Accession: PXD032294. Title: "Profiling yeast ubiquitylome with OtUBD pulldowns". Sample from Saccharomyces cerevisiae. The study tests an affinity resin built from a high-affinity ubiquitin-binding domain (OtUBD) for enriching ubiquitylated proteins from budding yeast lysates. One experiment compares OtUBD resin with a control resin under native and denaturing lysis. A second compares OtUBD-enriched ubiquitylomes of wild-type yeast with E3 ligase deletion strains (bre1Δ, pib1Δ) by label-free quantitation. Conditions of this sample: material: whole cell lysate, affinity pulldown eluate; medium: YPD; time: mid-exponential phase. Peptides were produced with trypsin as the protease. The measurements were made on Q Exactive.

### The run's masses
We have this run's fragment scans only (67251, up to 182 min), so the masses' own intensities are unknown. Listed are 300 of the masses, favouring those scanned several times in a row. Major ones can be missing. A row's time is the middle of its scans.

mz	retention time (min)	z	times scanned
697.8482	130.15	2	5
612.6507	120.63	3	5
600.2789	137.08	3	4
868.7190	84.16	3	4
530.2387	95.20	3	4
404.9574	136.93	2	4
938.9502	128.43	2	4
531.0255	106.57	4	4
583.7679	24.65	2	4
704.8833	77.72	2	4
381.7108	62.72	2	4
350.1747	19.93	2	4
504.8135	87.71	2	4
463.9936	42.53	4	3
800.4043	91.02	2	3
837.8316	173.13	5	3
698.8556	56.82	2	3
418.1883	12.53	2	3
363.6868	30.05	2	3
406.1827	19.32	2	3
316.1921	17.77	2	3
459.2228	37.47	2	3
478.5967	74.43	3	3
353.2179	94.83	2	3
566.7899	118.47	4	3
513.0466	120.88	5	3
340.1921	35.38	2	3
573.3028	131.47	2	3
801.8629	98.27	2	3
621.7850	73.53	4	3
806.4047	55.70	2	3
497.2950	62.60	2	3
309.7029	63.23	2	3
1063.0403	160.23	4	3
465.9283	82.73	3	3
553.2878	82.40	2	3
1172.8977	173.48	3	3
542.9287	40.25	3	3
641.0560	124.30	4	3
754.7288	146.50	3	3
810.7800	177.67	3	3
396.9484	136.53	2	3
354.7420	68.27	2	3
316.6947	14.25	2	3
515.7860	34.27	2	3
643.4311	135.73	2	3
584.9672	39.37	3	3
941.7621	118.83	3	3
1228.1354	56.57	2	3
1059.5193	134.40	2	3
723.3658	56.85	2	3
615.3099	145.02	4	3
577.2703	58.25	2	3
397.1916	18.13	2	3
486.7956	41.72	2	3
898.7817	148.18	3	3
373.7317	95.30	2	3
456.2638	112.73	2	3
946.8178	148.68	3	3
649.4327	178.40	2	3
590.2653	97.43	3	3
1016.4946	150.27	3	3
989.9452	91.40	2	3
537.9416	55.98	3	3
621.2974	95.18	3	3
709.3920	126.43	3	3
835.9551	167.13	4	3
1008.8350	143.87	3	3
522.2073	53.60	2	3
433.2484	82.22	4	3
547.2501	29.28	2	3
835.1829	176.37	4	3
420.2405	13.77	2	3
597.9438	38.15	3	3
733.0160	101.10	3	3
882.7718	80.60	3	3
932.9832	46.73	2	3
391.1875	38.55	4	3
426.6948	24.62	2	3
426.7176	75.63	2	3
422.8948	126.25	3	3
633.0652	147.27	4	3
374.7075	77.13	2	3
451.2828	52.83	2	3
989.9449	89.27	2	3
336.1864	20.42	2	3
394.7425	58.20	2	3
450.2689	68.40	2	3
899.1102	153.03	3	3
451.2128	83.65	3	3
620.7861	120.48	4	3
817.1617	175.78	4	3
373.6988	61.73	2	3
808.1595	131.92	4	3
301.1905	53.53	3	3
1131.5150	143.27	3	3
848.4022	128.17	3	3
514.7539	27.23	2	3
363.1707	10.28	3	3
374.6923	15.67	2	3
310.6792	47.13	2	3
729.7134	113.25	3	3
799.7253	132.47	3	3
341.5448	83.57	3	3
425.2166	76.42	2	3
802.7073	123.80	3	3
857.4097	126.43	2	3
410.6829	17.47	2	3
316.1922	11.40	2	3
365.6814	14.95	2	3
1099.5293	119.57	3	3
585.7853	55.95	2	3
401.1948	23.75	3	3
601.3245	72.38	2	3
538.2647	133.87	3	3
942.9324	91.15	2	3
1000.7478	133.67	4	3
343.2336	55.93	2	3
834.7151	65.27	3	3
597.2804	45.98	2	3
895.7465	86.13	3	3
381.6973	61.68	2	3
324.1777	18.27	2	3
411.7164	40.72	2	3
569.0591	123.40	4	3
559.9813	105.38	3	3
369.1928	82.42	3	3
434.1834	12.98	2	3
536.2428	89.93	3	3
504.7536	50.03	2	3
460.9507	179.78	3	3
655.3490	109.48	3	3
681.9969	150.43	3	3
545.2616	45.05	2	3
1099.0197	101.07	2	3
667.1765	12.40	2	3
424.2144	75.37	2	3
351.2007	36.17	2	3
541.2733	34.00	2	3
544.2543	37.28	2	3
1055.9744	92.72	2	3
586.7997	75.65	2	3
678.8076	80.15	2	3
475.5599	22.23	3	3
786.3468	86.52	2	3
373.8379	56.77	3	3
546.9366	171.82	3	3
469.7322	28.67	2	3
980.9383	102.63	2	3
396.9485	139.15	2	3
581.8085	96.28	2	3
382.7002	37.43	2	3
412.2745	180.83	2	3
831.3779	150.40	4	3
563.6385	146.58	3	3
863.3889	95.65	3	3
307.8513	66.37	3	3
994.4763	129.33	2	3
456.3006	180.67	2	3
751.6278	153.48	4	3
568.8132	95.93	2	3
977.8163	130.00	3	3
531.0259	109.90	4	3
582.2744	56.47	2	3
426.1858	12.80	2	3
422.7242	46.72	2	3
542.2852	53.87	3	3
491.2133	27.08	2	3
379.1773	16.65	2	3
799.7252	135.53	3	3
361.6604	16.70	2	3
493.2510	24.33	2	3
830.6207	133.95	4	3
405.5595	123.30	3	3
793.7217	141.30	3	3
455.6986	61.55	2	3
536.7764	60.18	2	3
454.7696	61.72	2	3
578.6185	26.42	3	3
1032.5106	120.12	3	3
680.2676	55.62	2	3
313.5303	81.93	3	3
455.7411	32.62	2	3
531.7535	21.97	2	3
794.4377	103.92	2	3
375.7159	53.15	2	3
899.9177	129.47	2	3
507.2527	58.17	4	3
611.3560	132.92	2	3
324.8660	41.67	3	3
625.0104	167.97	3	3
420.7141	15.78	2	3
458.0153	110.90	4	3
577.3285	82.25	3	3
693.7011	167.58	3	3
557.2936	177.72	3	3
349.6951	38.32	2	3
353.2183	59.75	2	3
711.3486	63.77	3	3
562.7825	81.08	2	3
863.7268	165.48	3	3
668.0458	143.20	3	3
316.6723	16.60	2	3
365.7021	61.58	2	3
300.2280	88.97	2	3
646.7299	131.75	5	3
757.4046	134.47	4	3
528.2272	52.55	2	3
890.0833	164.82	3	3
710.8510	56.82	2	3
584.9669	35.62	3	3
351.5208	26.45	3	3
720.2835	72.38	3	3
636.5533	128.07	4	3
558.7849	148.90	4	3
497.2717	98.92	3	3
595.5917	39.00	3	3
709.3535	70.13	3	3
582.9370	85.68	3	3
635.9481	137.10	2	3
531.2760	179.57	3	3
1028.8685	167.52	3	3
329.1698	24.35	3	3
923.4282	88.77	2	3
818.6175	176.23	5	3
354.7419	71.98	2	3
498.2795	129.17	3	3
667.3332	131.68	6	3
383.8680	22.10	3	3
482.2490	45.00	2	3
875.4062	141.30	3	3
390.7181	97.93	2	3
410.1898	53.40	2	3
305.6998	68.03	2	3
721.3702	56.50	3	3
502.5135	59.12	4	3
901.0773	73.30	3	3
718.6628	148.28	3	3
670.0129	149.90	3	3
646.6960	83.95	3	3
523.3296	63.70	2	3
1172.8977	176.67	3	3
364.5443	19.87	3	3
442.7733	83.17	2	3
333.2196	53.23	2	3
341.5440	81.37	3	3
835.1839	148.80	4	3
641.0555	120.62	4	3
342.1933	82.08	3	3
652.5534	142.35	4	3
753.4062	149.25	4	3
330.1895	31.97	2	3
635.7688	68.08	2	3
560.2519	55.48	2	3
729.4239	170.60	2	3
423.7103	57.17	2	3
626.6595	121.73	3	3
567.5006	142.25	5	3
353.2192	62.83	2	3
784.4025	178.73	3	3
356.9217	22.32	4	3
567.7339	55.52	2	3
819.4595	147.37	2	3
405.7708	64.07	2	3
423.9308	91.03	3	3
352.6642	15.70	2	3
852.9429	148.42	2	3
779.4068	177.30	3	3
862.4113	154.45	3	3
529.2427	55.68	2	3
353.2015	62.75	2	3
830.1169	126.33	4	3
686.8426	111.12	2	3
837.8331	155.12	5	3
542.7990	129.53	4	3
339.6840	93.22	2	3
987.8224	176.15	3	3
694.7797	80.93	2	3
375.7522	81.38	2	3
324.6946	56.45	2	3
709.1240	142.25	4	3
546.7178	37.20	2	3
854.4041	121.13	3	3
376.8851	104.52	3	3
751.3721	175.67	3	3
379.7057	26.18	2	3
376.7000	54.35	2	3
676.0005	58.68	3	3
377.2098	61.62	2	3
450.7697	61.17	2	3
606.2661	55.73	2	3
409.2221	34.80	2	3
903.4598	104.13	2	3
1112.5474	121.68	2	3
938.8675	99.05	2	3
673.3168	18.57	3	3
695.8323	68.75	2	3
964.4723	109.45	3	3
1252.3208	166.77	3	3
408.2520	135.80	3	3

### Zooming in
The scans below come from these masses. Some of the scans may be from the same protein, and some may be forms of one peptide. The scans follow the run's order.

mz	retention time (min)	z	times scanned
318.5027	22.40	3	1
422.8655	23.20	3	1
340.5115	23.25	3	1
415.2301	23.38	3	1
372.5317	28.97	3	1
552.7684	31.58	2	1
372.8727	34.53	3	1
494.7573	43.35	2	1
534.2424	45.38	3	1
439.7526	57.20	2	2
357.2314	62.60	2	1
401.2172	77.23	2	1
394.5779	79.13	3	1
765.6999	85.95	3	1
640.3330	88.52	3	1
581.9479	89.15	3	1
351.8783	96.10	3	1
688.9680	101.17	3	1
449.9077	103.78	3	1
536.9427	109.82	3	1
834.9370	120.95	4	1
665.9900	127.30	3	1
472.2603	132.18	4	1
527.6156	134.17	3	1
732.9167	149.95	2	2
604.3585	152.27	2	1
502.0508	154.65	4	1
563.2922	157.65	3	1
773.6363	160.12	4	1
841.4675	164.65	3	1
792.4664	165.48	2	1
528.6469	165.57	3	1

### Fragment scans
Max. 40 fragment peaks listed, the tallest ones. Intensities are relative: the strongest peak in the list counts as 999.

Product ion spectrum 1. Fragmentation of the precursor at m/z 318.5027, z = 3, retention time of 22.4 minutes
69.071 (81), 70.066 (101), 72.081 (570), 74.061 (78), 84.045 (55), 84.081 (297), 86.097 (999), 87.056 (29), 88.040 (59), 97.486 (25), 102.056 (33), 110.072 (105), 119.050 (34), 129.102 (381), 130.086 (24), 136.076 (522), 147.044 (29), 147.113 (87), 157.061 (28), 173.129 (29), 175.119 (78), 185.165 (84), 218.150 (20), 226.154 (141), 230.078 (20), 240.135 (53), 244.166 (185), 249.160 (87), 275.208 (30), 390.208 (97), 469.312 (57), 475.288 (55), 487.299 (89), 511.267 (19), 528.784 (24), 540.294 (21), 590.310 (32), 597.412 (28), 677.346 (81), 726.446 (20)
Peptide: YISDAEKK
Confidence: near certain
Assignments:
mz,ion
74.06,y1++
84.05,immonium E-H2O
84.08,immonium K-NH3
86.10,immonium L/I
88.04,immonium D
102.06,immonium E
129.10,y1-H2O+
130.09,y1-NH3+
136.08,immonium Y
147.11,y1+
249.16,a2+
275.21,y2+
475.29,y4+
590.31,y5+
677.35,y6+

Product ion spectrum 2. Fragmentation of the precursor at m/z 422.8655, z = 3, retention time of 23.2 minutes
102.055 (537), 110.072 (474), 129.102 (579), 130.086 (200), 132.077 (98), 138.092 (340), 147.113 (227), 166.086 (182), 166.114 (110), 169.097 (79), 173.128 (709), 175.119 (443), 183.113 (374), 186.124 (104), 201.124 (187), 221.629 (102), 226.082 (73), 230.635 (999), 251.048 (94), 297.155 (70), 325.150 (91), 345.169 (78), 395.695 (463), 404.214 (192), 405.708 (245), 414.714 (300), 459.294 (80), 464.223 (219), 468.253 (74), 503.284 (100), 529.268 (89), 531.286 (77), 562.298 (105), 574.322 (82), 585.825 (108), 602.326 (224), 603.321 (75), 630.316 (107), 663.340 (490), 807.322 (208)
Peptide: [-17.0265]-QVEHTNDERR
Confidence: near certain
Assignments:
mz,ion
102.06,immonium E
110.07,immonium H
166.11,y2++
175.12,y1+
183.11,a2+
221.63,y3-H2O++
230.64,y3++
345.17,y5++
395.70,y6++
464.22,y7++
807.32,b7+

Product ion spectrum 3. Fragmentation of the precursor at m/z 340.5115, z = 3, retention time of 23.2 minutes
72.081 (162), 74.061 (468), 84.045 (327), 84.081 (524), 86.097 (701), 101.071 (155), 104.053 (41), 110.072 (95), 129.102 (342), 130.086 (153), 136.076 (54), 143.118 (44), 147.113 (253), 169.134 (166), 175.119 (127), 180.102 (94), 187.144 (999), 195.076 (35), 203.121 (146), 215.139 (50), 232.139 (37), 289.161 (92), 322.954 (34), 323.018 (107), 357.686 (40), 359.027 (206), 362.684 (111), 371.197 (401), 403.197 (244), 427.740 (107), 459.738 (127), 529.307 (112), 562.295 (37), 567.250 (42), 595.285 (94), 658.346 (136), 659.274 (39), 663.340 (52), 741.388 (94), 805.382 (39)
Peptide: TIM[+15.9949]ERPEK
Confidence: near certain
Assignments:
mz,ion
74.06,y1++
84.05,immonium E-H2O
84.08,immonium K-NH3
86.10,immonium L/I
104.05,immonium M
129.10,y1-H2O+
130.09,y1-NH3+
147.11,y1+
187.14,a2+
215.14,b2+
371.20,y6-CH4SO++
403.20,y6++
427.74,y7-CH4SO++
459.74,y7++
529.31,y4+
658.35,y5+
741.39,y6-CH4SO+
805.38,y6+

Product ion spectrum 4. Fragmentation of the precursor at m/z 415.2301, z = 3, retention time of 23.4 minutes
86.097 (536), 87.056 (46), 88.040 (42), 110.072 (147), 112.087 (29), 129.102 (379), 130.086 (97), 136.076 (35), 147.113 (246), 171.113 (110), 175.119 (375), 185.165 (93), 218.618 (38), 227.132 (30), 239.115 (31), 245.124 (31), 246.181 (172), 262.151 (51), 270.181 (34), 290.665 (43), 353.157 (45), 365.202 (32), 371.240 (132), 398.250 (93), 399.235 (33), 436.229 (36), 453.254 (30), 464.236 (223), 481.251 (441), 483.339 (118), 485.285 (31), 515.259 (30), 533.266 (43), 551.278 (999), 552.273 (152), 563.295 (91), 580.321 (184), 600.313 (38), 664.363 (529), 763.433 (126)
Peptide: KNTHVISTTSR
Confidence: near certain
Assignments:
mz,ion
86.10,immonium L/I
87.06,immonium N
110.07,immonium H
112.09,immonium R-NH3
175.12,y1+
239.12,internal TH
245.12,y2-NH3+
262.15,y2+
290.67,b5++
353.16,internal NTH
453.25,a4+
481.25,b4+
533.27,y5-H2O+
551.28,y5+
563.30,b5-NH3+
580.32,b5+
664.36,y6+
763.43,y7+

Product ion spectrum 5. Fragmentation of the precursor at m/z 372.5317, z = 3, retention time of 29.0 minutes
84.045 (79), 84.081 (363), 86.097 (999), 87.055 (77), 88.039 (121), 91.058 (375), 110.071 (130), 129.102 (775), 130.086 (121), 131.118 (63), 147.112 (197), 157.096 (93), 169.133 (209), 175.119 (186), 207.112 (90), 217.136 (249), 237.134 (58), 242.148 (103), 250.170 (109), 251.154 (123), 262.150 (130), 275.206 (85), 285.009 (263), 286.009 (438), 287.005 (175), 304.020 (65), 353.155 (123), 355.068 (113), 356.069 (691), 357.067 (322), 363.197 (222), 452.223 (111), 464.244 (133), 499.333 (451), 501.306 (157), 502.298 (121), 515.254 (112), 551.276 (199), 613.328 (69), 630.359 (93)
Relative to scan 4, the neutral mass is about 128.10 Da lighter. Recurring here: scan 4's y1+, y2+ and y5+. Moved by the same mass: scan 4's b4+ to 353.16 (b3+ here), b5+ to 452.22 (b4+ here).
Peptide: NTHVISTTSR
Confidence: near certain
Assignments:
mz,ion
86.10,immonium L/I
87.06,a1+
110.07,immonium H
175.12,y1+
262.15,y2+
353.16,b3+
363.20,y3+
452.22,b4+
464.24,y4+
551.28,y5+

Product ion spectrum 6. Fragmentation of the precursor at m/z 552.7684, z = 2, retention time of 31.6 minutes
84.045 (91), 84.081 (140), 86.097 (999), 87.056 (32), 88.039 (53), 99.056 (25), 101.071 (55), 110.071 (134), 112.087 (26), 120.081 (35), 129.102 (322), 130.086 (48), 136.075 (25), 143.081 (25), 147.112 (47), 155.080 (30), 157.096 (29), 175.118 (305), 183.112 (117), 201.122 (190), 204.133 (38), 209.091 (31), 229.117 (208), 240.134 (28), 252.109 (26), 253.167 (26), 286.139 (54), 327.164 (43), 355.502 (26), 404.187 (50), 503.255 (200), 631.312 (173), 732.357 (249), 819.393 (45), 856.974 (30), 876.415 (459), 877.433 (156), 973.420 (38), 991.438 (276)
Peptide: LDGSTQVNDR
Confidence: near certain
Assignments:
mz,ion
84.05,immonium Q-NH3
86.10,immonium L/I
87.06,immonium N
88.04,immonium D
101.07,immonium Q
112.09,immonium R-NH3
175.12,y1+
201.12,a2+
229.12,b2+
286.14,b3+
404.19,y3+
503.26,y4+
631.31,y5+
732.36,y6+
819.39,y7+
876.42,y8+
973.42,y9-H2O+
991.44,y9+

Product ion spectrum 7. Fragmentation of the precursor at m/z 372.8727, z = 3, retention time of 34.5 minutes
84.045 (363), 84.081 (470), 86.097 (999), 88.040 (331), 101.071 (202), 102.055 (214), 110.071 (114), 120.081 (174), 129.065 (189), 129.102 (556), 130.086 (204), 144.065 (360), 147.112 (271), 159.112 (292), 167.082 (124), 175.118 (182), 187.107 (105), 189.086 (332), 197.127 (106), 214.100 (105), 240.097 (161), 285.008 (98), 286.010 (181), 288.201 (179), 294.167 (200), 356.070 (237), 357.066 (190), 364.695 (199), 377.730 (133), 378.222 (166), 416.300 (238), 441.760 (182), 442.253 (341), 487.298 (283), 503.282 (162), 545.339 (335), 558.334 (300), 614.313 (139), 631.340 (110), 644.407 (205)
Peptide: DTQQVELRK
Confidence: near certain
Assignments:
mz,ion
84.05,immonium E-H2O
84.08,immonium K-NH3
86.10,immonium L/I
88.04,a1+
101.07,immonium Q
102.06,immonium E
129.10,y1-H2O+
130.09,y1-NH3+
147.11,y1+
189.09,a2+
377.73,y6-H2O++
378.22,y6-NH3++
416.30,y3+
441.76,y7-H2O++
442.25,y7-NH3++
545.34,y4+
644.41,y5+

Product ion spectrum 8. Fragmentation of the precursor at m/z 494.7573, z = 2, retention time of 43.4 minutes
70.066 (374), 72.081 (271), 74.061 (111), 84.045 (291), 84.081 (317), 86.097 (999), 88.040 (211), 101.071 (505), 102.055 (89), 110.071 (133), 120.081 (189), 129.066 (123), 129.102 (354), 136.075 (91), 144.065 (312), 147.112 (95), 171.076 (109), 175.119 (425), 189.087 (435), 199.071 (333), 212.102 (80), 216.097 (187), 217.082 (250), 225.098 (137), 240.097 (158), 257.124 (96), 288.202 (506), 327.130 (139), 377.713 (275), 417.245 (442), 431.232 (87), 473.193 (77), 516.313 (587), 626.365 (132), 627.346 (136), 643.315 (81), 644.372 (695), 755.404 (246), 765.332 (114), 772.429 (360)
Relative to scan 7, this peptide measures about 128.10 Da lighter. Moved by the same mass: that scan's y3+ to 288.20 (y2+ here), y4+ to 417.25 (y3+ here), y5+ to 516.31 (y4+ here).
Peptide: DTQQVELR
Confidence: near certain
Assignments:
mz,ion
72.08,immonium V
74.06,immonium T
84.05,immonium E-H2O
86.10,immonium L/I
88.04,a1+
101.07,immonium Q
102.06,immonium E
175.12,y1+
189.09,a2+
199.07,b2-H2O+
217.08,b2+
257.12,internal QQ
288.20,y2+
327.13,b3-H2O+
377.71,y6-H2O++
417.25,y3+
516.31,y4+
626.37,y5-H2O+
627.35,y5-NH3+
644.37,y5+
755.40,y6-NH3+
772.43,y6+

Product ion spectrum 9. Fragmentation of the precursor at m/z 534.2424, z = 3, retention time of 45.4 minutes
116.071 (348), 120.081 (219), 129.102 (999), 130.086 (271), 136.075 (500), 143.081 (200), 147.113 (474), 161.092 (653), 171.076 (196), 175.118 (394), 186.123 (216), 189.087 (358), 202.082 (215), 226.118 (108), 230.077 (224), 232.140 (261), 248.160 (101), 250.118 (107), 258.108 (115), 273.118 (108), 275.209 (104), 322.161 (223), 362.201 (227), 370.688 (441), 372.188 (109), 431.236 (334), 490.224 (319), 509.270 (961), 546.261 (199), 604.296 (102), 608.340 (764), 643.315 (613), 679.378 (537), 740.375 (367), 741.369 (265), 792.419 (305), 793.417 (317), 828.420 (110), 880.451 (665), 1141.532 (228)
Peptide: MDNVSGEEEYATKK
Confidence: toss-up
Assignments:
mz,ion
129.10,y1-H2O+
130.09,y1-NH3+
136.08,immonium Y
147.11,y1+
275.21,y2+
1141.53,y10+
Probably co-isolated: TSSNAVFNTK/2 at m/z 534.77, with b2+ 189.09, y2+ 248.16, y3+ 362.20, y4+ 509.27, y5+ 608.34, y6+ 679.38, y7+ 793.42, y8+ 880.45

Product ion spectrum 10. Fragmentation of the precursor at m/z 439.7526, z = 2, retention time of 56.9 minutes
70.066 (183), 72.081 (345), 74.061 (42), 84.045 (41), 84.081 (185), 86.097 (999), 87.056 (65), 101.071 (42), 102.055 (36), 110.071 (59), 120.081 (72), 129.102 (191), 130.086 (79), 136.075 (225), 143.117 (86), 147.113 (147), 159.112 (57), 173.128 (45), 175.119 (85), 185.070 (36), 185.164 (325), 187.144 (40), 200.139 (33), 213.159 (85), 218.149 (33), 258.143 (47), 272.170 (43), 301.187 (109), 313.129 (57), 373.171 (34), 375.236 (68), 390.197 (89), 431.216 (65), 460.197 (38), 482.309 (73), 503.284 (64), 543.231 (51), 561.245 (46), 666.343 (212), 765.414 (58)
Peptide: IVYLNEK
Confidence: near certain
Assignments:
mz,ion
72.08,immonium V
84.05,immonium E-H2O
84.08,immonium K-NH3
86.10,immonium L/I
87.06,immonium N
102.06,immonium E
129.10,y1-H2O+
130.09,y1-NH3+
136.08,immonium Y
147.11,y1+
185.16,a2+
213.16,b2+
258.14,y2-H2O+
373.17,y3-NH3+
390.20,y3+
503.28,y4+
666.34,y5+
765.41,y6+

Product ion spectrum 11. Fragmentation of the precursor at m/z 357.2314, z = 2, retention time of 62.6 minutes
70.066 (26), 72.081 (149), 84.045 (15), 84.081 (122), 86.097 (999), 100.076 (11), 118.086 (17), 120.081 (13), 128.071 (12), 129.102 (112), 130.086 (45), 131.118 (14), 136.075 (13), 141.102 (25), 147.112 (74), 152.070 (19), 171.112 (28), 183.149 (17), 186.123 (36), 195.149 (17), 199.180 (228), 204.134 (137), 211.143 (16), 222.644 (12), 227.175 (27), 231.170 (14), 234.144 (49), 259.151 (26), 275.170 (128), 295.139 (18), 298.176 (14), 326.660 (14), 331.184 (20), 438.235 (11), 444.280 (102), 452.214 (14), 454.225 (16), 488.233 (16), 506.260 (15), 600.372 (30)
Peptide: LGVPLSK
Confidence: near certain
Assignments:
mz,ion
70.07,immonium P
72.08,immonium V
84.08,immonium K-NH3
86.10,immonium L/I
129.10,y1-H2O+
130.09,y1-NH3+
147.11,y1+
171.11,b2+
183.15,internal PL-CO
211.14,internal PL
222.64,y4++
234.14,y2+
298.18,internal PLS
444.28,y4+
600.37,y6+

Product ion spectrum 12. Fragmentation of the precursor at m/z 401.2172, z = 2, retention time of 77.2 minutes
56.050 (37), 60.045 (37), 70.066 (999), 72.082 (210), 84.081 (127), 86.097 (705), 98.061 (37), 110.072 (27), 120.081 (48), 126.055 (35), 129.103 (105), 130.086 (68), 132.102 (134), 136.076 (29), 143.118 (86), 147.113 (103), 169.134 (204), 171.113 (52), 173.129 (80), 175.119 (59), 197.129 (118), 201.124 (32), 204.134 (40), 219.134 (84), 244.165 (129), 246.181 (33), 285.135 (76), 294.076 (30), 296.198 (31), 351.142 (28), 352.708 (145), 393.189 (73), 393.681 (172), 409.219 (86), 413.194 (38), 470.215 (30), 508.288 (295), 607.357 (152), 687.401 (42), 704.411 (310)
Peptide: FHQGLSI
Confidence: near certain
Assignments:
mz,ion
60.05,immonium S
86.10,immonium L/I
110.07,immonium H
120.08,immonium F
132.10,y1+
201.12,y2-H2O+
219.13,y2+
285.14,b2+
413.19,b3+
470.22,b4+

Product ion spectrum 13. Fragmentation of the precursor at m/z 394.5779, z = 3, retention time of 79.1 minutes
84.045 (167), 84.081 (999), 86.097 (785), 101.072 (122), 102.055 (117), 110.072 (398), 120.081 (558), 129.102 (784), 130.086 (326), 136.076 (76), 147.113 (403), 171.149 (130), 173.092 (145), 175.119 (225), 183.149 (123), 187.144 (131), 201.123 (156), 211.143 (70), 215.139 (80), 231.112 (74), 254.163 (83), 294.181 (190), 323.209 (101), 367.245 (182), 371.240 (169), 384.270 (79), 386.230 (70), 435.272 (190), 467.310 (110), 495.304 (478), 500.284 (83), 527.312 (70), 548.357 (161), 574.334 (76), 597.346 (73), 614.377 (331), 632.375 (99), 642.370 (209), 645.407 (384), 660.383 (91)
Peptide: KASLHPLLFR
Confidence: near certain
Assignments:
mz,ion
84.08,immonium K-NH3
86.10,immonium L/I
110.07,immonium H
120.08,immonium F
175.12,y1+
323.21,y5++
435.27,y3+
495.30,b9-H2O++
527.31,y9++
548.36,y4+
645.41,y5+

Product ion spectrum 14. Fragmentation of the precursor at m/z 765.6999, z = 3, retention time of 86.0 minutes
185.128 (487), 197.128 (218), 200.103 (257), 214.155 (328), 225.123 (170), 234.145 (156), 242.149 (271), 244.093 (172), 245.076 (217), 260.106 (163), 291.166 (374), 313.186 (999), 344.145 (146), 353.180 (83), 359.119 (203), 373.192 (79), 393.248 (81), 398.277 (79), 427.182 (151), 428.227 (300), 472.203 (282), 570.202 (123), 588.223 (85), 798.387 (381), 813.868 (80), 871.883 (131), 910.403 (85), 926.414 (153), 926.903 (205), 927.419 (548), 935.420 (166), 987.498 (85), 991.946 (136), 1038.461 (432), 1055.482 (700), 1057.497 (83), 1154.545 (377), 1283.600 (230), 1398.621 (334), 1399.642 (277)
Peptide: LAQIQDDIDEVQENQQHGSK
Confidence: near certain
Assignments:
mz,ion
185.13,b2+
200.10,internal AQ
214.16,internal QI-CO
234.15,y2+
242.15,internal QI
244.09,internal QD
245.08,internal DE
291.17,y3+
313.19,b3+
344.15,internal DDI
359.12,internal QDD
428.23,y4+
472.20,internal IQDD
798.39,y7+
813.87,y14++
910.40,y8-NH3+
926.41,y16-H2O++
926.90,y16-NH3++
927.42,y8+
935.42,y16++
991.95,y17++
1038.46,y9-NH3+
1055.48,y9+
1154.55,y10+
1283.60,y11+
1398.62,y12+

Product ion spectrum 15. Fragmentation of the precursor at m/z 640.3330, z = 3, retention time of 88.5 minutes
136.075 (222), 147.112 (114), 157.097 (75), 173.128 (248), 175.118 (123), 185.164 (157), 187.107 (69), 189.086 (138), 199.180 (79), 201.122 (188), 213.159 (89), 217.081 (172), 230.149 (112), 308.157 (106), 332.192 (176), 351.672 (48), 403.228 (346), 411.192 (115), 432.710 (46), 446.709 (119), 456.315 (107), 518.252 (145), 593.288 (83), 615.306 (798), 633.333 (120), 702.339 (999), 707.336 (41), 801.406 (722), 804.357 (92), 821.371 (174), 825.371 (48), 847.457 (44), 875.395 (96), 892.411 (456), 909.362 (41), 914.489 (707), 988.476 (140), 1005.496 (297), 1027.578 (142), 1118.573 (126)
Peptide: TKTDFNNAILVSPDAGGAK
Confidence: near certain
Assignments:
mz,ion
147.11,y1+
157.10,b3-H2O++
185.16,internal LV-CO
187.11,internal VS
189.09,internal TD-CO
201.12,y2-NH3+
213.16,internal LV
217.08,internal TD
230.15,b2+
308.16,y7++
332.19,y4+
351.67,y8++
403.23,y5+
411.19,b7++
446.71,b8++
518.25,y6+
593.29,b5+
615.31,y7+
702.34,y8+
707.34,b6+
801.41,y9+
821.37,b7+
892.41,b8+
914.49,y10+
988.48,b9-NH3+
1005.50,b9+
1027.58,y11+
1118.57,b10+

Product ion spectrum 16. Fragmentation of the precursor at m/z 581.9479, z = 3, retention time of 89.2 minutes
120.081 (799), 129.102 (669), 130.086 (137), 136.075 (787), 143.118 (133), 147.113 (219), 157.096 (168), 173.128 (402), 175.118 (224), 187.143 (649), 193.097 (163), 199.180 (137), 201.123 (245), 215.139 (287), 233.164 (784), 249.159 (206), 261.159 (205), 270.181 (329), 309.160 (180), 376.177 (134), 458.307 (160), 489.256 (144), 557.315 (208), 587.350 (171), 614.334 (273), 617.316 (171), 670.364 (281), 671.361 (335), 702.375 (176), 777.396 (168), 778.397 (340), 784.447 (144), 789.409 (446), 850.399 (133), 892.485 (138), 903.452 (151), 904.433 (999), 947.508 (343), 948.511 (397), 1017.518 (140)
Peptide: HTHIQYC[+45.9877]ELNAIQK
Confidence: very likely
Assignments:
mz,ion
129.10,y1-H2O+
130.09,y1-NH3+
136.08,immonium Y
147.11,y1+
309.16,b5++
376.18,b3+
489.26,b4+
617.32,b5+

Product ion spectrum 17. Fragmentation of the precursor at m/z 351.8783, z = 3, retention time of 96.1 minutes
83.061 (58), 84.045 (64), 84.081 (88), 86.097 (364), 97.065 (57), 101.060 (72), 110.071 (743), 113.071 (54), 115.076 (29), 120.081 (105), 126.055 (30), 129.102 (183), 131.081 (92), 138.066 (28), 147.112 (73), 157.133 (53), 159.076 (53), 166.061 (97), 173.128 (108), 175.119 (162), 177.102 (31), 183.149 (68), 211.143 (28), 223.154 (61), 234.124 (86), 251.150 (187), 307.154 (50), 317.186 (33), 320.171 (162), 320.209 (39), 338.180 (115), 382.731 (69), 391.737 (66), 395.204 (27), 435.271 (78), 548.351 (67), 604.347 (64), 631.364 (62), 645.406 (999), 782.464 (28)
Against scan 13, this peptide measures about 128.10 Da lighter. The peaks in common include that scan's y1+, y3+, y4+ and y5+.
Peptide: ASLHPLLFR
Confidence: near certain
Assignments:
mz,ion
86.10,immonium L/I
110.07,immonium H
120.08,immonium F
131.08,a2+
159.08,b2+
175.12,y1+
183.15,internal PL-CO
211.14,internal PL
223.15,internal LH-CO
251.15,internal LH
320.17,internal SLH-H2O
338.18,internal SLH
391.74,y6++
435.27,y3+
548.35,y4+
645.41,y5+
782.46,y6+

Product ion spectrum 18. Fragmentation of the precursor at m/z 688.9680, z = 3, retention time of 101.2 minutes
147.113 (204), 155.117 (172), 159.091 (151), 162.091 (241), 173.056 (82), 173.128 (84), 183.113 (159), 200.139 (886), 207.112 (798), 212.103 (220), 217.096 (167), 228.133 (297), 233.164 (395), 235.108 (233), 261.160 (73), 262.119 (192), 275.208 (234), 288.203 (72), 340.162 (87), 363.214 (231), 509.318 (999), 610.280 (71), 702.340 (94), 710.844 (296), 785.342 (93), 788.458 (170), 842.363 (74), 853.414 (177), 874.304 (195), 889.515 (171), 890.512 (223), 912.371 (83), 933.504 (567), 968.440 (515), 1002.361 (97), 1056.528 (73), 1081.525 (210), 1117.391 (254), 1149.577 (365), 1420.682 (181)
Peptide: FSFNC[+45.9877]PNQIDNDDPHKK
Confidence: near certain
Assignments:
mz,ion
147.11,y1+
207.11,a2+
212.10,internal PN
217.10,b2-H2O+
235.11,b2+
262.12,internal FN
275.21,y2+
340.16,internal PNQ
363.21,internal PHK
509.32,y4+
710.84,y12++
785.34,y13++
842.36,y14++
853.41,y7+
968.44,y8+
1081.53,y9+
1420.68,y12+

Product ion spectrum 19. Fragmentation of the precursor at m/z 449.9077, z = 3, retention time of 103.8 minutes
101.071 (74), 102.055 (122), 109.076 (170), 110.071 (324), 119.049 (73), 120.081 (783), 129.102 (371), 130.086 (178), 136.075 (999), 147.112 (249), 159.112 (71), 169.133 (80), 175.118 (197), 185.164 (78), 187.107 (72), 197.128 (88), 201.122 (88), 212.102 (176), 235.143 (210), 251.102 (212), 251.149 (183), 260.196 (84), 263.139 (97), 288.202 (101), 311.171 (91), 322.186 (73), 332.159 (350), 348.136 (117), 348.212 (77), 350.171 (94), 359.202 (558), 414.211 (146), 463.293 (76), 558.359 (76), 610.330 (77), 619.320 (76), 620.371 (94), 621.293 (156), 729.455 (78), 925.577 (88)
Peptide: LHYITVFDPSR
Confidence: near certain
Assignments:
mz,ion
110.07,immonium H
120.08,immonium F
136.08,immonium Y
175.12,y1+
201.12,internal TV
251.15,b2+
359.20,y3+
414.21,b3+
610.33,b5-H2O+
621.29,y5+

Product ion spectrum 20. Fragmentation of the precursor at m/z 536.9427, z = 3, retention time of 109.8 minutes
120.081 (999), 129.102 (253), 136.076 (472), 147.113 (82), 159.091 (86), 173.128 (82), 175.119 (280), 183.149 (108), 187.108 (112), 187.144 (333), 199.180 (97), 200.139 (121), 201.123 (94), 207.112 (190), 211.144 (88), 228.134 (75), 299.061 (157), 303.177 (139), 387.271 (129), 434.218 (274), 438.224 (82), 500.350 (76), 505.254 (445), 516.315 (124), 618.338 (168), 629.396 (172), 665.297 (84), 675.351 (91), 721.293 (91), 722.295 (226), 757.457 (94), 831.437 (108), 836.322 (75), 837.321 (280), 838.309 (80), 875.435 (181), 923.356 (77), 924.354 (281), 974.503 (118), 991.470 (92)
Peptide: YKDIGDLGEIAMGAR
Confidence: very likely
Assignments:
mz,ion
136.08,immonium Y
175.12,y1+
303.18,y3+
434.22,y4+
505.25,y5+
618.34,y6+
991.47,b9+

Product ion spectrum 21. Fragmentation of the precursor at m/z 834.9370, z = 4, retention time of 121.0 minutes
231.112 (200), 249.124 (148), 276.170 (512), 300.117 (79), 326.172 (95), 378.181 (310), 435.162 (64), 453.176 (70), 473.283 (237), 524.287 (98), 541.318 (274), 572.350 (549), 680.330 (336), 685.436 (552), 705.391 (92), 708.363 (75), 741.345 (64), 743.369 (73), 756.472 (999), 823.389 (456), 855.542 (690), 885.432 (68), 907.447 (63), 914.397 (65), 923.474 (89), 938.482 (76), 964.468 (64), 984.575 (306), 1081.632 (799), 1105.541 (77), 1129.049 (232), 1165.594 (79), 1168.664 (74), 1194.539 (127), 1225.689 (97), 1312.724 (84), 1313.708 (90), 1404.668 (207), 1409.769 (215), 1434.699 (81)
Peptide: FTFKPSDPSEGAHTSKPLPSGSPEVALVNLAR
Confidence: very likely
Assignments:
mz,ion
231.11,b2-H2O+
249.12,b2+
276.17,internal FK
300.12,internal PSD
326.17,internal PEV
378.18,b3-H2O+
473.28,y4+
524.29,b4+
541.32,y10++
572.35,y5+
685.44,y6+
705.39,y14++
708.36,b6+
756.47,y7+
823.39,b7+
855.54,y8+
938.48,y28+++
964.47,b18++
984.58,y9+
1081.63,y10+
1168.66,y11+
1225.69,y12+
1312.72,y13+
1409.77,y14+

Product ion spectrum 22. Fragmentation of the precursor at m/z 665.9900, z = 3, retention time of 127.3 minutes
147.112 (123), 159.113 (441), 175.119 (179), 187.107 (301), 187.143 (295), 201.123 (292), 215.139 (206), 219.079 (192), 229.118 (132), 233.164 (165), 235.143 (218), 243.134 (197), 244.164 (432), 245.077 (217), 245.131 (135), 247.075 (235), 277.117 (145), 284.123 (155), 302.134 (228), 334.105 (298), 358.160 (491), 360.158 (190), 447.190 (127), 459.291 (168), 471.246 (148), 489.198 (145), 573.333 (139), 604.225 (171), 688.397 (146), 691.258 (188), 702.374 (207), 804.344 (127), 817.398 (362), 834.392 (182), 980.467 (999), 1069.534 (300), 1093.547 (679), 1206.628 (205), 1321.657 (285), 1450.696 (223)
Peptide: VSDMLEDIIYDENSKPK
Confidence: near certain
Assignments:
mz,ion
147.11,y1+
159.11,a2+
187.11,b2+
201.12,internal DI-CO
215.14,internal LE-CO
219.08,internal DM-CO
229.12,internal DI
243.13,internal LE
244.16,y2+
245.08,internal ED
245.13,internal ML
247.08,internal DM
284.12,b3-H2O+
302.13,b3+
334.11,internal SDM
358.16,internal LED
360.16,internal DML
447.19,internal SDML
459.29,y4+
471.25,internal LEDI
489.20,internal DMLE
573.33,y5+
702.37,y6+
817.40,y7+
980.47,y8+
1093.55,y9+
1206.63,y10+
1321.66,y11+
1450.70,y12+

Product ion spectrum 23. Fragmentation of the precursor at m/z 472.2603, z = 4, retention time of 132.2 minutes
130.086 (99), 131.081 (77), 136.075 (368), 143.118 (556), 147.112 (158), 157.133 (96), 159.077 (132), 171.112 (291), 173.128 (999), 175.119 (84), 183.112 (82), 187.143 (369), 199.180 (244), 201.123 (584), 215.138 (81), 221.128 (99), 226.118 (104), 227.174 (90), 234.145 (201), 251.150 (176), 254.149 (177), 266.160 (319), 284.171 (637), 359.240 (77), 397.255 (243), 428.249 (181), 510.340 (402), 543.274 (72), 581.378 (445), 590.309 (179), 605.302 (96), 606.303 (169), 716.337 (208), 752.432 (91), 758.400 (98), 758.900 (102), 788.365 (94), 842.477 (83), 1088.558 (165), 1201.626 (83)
Peptide: VASLADKLDMNFALIHK
Confidence: near certain
Assignments:
mz,ion
130.09,y1-NH3+
143.12,a2+
147.11,y1+
171.11,b2+
266.16,y2-H2O+
284.17,y2+
397.26,y3+
428.25,internal LADK
510.34,y4+
581.38,y5+
758.40,y13++
758.90,y13++ iso1
842.48,y7+
1088.56,y9+
1201.63,y10+

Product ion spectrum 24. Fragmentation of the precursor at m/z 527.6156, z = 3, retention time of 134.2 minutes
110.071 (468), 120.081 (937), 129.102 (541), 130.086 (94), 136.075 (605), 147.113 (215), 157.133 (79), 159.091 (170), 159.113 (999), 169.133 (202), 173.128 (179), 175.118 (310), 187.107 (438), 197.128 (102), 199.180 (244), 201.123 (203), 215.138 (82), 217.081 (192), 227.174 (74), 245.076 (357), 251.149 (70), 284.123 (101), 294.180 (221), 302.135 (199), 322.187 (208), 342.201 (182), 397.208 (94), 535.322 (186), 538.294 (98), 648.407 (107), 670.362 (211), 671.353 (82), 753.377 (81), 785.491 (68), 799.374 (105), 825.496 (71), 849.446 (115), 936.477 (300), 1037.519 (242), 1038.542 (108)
Peptide: AIHYFNADILQFK selected as M+1
Confidence: very likely
Assignments:
mz,ion
110.07,immonium H
120.08,immonium F
129.10,y1-H2O+
130.09,y1-NH3+
136.08,immonium Y
147.11,y1+
157.13,a2+
294.18,y2+
322.19,b3+
342.20,internal DIL
535.32,y4+
648.41,y5+

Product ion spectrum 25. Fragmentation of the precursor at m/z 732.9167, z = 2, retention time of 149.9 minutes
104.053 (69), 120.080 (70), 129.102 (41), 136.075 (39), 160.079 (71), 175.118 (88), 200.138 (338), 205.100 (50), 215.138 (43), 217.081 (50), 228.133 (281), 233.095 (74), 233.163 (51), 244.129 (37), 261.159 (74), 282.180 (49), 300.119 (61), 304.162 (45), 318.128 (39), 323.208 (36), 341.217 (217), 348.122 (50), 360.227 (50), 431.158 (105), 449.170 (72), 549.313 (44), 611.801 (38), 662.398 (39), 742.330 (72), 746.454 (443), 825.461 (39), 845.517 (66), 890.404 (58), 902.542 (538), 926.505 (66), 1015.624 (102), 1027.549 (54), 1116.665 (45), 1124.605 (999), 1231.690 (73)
Peptide: NLIPTTYLFINR
Confidence: near certain
Assignments:
mz,ion
120.08,immonium F
136.08,immonium Y
175.12,y1+
200.14,a2+
228.13,b2+
233.16,internal LF-CO
261.16,internal LF
323.21,b3-H2O+
341.22,b3+
549.31,y4+
662.40,y5+
825.46,y6+
926.51,y7+
1027.55,y8+
1124.61,y9+

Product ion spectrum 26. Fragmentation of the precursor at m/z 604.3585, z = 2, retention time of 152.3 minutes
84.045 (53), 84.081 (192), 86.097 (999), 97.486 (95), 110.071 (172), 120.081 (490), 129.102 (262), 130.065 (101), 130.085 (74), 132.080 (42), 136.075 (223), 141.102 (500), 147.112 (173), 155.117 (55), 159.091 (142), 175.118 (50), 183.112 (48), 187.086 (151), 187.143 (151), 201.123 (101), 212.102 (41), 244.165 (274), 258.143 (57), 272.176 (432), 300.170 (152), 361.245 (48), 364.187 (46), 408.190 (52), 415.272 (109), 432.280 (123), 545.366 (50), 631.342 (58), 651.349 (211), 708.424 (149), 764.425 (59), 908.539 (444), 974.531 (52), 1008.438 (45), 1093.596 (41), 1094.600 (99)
Peptide: LWSLYLATLK
Confidence: near certain
Assignments:
mz,ion
84.08,immonium K-NH3
86.10,immonium L/I
129.10,y1-H2O+
130.09,y1-NH3+
136.08,immonium Y
147.11,y1+
159.09,immonium W
183.11,internal SL-H2O
201.12,internal SL
272.18,a2+
300.17,b2+
361.25,y3+
364.19,internal SLY
432.28,y4+
545.37,y5+
708.42,y6+
908.54,y8+

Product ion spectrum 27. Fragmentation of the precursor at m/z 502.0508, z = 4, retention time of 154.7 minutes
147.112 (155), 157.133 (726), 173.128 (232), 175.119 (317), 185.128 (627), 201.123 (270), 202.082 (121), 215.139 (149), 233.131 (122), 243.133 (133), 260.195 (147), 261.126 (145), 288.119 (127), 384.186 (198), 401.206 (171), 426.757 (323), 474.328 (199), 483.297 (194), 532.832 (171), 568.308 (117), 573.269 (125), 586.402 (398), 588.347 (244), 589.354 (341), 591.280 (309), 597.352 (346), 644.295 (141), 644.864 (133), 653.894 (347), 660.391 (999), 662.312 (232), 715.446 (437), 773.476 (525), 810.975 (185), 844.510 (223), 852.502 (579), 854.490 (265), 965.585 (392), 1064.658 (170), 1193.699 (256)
Peptide: IALSGGSLIEVLHEGLLKR
Confidence: near certain
Assignments:
mz,ion
157.13,a2+
173.13,internal LS-CO
175.12,y1+
185.13,b2+
201.12,internal LS
202.08,internal SGG
215.14,internal IE-CO
243.13,internal IE
426.76,y7++
483.30,y8++
532.83,y9++
568.31,b7-H2O+
586.40,y5+
588.35,y10-H2O++
597.35,y10++
653.89,y11++
715.45,y6+
810.98,y15++
852.50,y7+
854.49,y16++
965.59,y8+
1064.66,y9+
1193.70,y10+

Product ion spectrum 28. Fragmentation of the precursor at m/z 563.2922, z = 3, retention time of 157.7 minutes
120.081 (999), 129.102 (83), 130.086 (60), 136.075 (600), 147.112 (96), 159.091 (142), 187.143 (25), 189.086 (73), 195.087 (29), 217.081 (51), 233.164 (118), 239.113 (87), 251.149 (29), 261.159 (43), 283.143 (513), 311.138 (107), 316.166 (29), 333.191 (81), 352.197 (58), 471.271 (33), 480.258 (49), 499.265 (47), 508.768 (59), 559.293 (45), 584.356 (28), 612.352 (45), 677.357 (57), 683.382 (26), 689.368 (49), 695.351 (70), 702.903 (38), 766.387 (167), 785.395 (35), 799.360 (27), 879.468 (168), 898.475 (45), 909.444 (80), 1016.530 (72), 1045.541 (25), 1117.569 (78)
Peptide: FYFITHLASQFWK
Confidence: near certain
Assignments:
mz,ion
120.08,immonium F
129.10,y1-H2O+
130.09,y1-NH3+
136.08,immonium Y
147.11,y1+
159.09,immonium W
233.16,internal FI-CO
239.11,internal TH
251.15,internal HL
261.16,internal FI
283.14,a2+
311.14,b2+
316.17,y2-NH3+
333.19,y2+
352.20,internal ITH
480.26,y3+
499.27,internal FITH
508.77,y8++
559.29,y9++
689.37,y11++
695.35,y5+
766.39,y6+
879.47,y7+
1016.53,y8+
1117.57,y9+

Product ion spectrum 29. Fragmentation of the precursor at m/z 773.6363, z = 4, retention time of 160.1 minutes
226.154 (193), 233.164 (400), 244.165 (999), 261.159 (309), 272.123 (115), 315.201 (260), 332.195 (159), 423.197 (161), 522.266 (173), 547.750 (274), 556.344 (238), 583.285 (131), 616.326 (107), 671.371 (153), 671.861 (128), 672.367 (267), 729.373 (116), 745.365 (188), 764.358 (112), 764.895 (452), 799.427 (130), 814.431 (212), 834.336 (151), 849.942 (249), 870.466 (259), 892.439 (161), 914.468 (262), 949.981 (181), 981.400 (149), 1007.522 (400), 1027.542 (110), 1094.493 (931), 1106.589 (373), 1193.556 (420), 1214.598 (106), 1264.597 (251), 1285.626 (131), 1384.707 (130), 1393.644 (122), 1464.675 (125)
Peptide: IFAFHEFSDVAEAVADHVVHAQDGALAPK
Confidence: near certain
Assignments:
mz,ion
226.15,y2-H2O+
233.16,a2+
244.17,y2+
261.16,b2+
272.12,internal AEA
315.20,y3+
332.20,b3+
423.20,internal VADH
547.75,b9++
556.34,y6+
616.33,b5+
671.37,y7+
671.86,y13++
729.37,y14++
745.37,b6+
764.90,y15++
799.43,y8+
814.43,y16++
849.94,y17++
870.47,y9+
892.44,b7+
914.47,y18++
949.98,y19++
1007.52,y10+
1094.49,b9+
1106.59,y11+
1193.56,b10+
1264.60,b11+
1393.64,b12+
1464.68,b13+

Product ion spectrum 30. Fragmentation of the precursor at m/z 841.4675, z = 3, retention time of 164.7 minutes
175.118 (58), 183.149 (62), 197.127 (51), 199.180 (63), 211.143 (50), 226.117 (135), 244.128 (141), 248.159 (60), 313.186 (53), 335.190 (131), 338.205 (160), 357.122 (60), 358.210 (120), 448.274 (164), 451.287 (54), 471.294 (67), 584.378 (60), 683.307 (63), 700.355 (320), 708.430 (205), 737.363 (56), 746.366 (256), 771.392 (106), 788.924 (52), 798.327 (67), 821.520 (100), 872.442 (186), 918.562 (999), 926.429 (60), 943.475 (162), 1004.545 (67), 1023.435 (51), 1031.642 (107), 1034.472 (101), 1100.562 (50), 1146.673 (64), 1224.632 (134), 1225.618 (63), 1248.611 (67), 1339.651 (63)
Peptide: [-17.0265]-QLLIDKFYEDKDIPIFILSTK
Confidence: near certain
Assignments:
mz,ion
183.15,internal IP-CO
197.13,a2+
211.14,internal IP
244.13,internal DK
248.16,y2+
335.19,y3+
338.21,b3+
358.21,internal PIF
448.27,y4+
451.29,b4+
471.29,internal IPIF
584.38,internal PIFIL
708.43,y6+
737.36,b12-H2O++
746.37,b12++
821.52,y7+
918.56,y8+
1004.55,b8+
1031.64,y9+
1146.67,y10+
1248.61,b10+

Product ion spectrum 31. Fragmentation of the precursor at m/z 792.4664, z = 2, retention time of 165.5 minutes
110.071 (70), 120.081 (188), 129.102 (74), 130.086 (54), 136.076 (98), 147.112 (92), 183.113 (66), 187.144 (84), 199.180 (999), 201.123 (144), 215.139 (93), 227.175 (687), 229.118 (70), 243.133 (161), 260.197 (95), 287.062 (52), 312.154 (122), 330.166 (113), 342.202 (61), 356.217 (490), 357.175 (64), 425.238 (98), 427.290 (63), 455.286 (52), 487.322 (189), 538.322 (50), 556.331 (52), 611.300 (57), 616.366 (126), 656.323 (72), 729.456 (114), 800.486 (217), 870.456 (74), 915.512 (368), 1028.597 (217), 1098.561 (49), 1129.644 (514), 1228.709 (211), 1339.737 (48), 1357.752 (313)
Peptide: IIEVTLDALENILK
Confidence: near certain
Assignments:
mz,ion
129.10,y1-H2O+
130.09,y1-NH3+
147.11,y1+
183.11,internal VT-H2O
187.14,internal TL-CO
199.18,a2+
201.12,internal VT
215.14,internal TL
227.18,b2+
229.12,internal EV
243.13,internal IE
260.20,y2+
312.15,internal EVT-H2O
330.17,internal EVT
342.20,internal IEV
356.22,b3+
357.18,internal LEN
427.29,a4+
455.29,b4+
487.32,y4+
538.32,b5-H2O+
556.33,b5+
616.37,y5+
729.46,y6+
800.49,y7+
915.51,y8+
1028.60,y9+
1129.64,y10+
1228.71,y11+
1339.74,y12-H2O+
1357.75,y12+

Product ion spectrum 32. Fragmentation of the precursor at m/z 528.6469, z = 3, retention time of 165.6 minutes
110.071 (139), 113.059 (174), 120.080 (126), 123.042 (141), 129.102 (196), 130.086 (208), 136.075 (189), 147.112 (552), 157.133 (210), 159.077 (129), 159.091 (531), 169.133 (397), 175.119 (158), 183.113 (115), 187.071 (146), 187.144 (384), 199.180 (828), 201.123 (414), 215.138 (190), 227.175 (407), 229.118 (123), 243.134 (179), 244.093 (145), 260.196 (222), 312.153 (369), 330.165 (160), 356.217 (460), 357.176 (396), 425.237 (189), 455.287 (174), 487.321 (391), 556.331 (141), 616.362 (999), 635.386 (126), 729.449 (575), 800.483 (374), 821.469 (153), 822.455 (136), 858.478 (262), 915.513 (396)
The same neutral mass as scan 31, in a different charge state and at about the same time. Recurring here: that scan's b5+, y1+, y2+, y4+, y5+, y6+, y7+ and y8+.
Peptide: IIEVTLDALENILK
Confidence: near certain
Assignments:
mz,ion
129.10,y1-H2O+
130.09,y1-NH3+
147.11,y1+
159.08,internal DA-CO
183.11,internal VT-H2O
187.07,internal DA
187.14,y3++
199.18,a2+
201.12,internal VT
215.14,internal TL
227.18,b2+
229.12,internal EV
243.13,internal IE
244.09,internal EN
260.20,y2+
312.15,internal EVT-H2O
330.17,internal EVT
356.22,b3+
357.18,internal LEN
455.29,b4+
487.32,y4+
556.33,b5+
616.36,y5+
729.45,y6+
800.48,y7+
915.51,y8+

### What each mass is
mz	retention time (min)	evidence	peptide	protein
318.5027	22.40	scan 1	YISDAEKK	GSH2
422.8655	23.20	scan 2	[-17.0265]-QVEHTNDERR	TPK3 (or a close relative)
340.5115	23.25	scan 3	TIM[+15.9949]ERPEK	SOL2 (or a close relative)
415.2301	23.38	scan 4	KNTHVISTTSR	FUN30
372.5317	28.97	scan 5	NTHVISTTSR	FUN30
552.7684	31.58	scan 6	LDGSTQVNDR	FUN30
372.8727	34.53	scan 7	DTQQVELRK	SRP1
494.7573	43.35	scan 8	DTQQVELR	SRP1
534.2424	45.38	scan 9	MDNVSGEEEYATKK (uncertain)	CDC9, if the peptide is right
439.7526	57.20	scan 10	IVYLNEK	ARG5,6
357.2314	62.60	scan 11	LGVPLSK	PRS2
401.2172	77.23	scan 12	FHQGLSI	SOL2
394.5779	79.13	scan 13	KASLHPLLFR	FUN30
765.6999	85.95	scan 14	LAQIQDDIDEVQENQQHGSK	HIF1
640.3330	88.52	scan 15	TKTDFNNAILVSPDAGGAK	PRS2
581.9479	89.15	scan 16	HTHIQYC[+45.9877]ELNAIQK	FUN30
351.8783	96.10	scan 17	ASLHPLLFR	FUN30
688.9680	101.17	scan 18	FSFNC[+45.9877]PNQIDNDDPHKK	HOC1
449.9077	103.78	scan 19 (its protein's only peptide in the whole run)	LHYITVFDPSR	CCZ1 (rests on one peptide)
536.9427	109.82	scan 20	YKDIGDLGEIAMGAR	CDC9
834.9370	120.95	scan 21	FTFKPSDPSEGAHTSKPLPSGSPEVALVNLAR	FUN30
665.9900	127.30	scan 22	VSDMLEDIIYDENSKPK	FUN30
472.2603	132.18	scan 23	VASLADKLDMNFALIHK	PRS2
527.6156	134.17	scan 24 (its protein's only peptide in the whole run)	AIHYFNADILQFK selected as M+1	VPS38 (rests on one peptide)
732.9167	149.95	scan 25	NLIPTTYLFINR	CDC9
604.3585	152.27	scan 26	LWSLYLATLK	GSH2
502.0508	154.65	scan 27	IALSGGSLIEVLHEGLLKR	SOL2
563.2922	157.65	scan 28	FYFITHLASQFWK	HOC1
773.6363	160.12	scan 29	IFAFHEFSDVAEAVADHVVHAQDGALAPK	SOL2
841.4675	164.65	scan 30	[-17.0265]-QLLIDKFYEDKDIPIFILSTK	FUN30
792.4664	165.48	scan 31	IIEVTLDALENILK	SRP1
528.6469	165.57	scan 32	IIEVTLDALENILK	SRP1

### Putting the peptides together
- Scans 1 and 26: 2 peptides of Glutathione synthetase GSH2 (GSH2, Q08220). These scans cover residues 104-113 and 339-346 of its 491 residues.
- Scans 3, 12, 27 and 29: 4 peptides of 6-phosphogluconolactonase-like protein 2 (SOL2, P37262). These scans cover residues 8-36, 90-108, 266-273 and 309-315 of its 315 residues. 1 of the peptides could also come from a close relative.
- Scans 4, 5, 6, 13, 16, 17, 21, 22 and 30: 9 peptides of ATP-dependent helicase FUN30 (FUN30, P31380). These scans cover residues 49-80, 539-549, 814-827, 873-882, 996-1026 and 1111-1127 of its 1131 residues.
- Scans 7, 8, 31 and 32: 3 peptides of Importin subunit alpha (SRP1, Q02821). These scans cover residues 37-45 and 444-457 of its 542 residues.
- Scans 11, 15 and 23: 3 peptides of Ribose-phosphate pyrophosphokinase 2 (PRS2, P38620). These scans cover residues 25-31, 161-179 and 181-197 of its 318 residues.
- Scans 18 and 28: 2 peptides of Putative glycosyltransferase HOC1 (HOC1, P47124). These scans cover residues 359-388 of its 396 residues.
- Scans 20 and 25: 2 peptides of DNA ligase 1 (CDC9, P04819). These scans cover residues 185-196 and 233-247 of its 755 residues. Scan 9 may belong here too.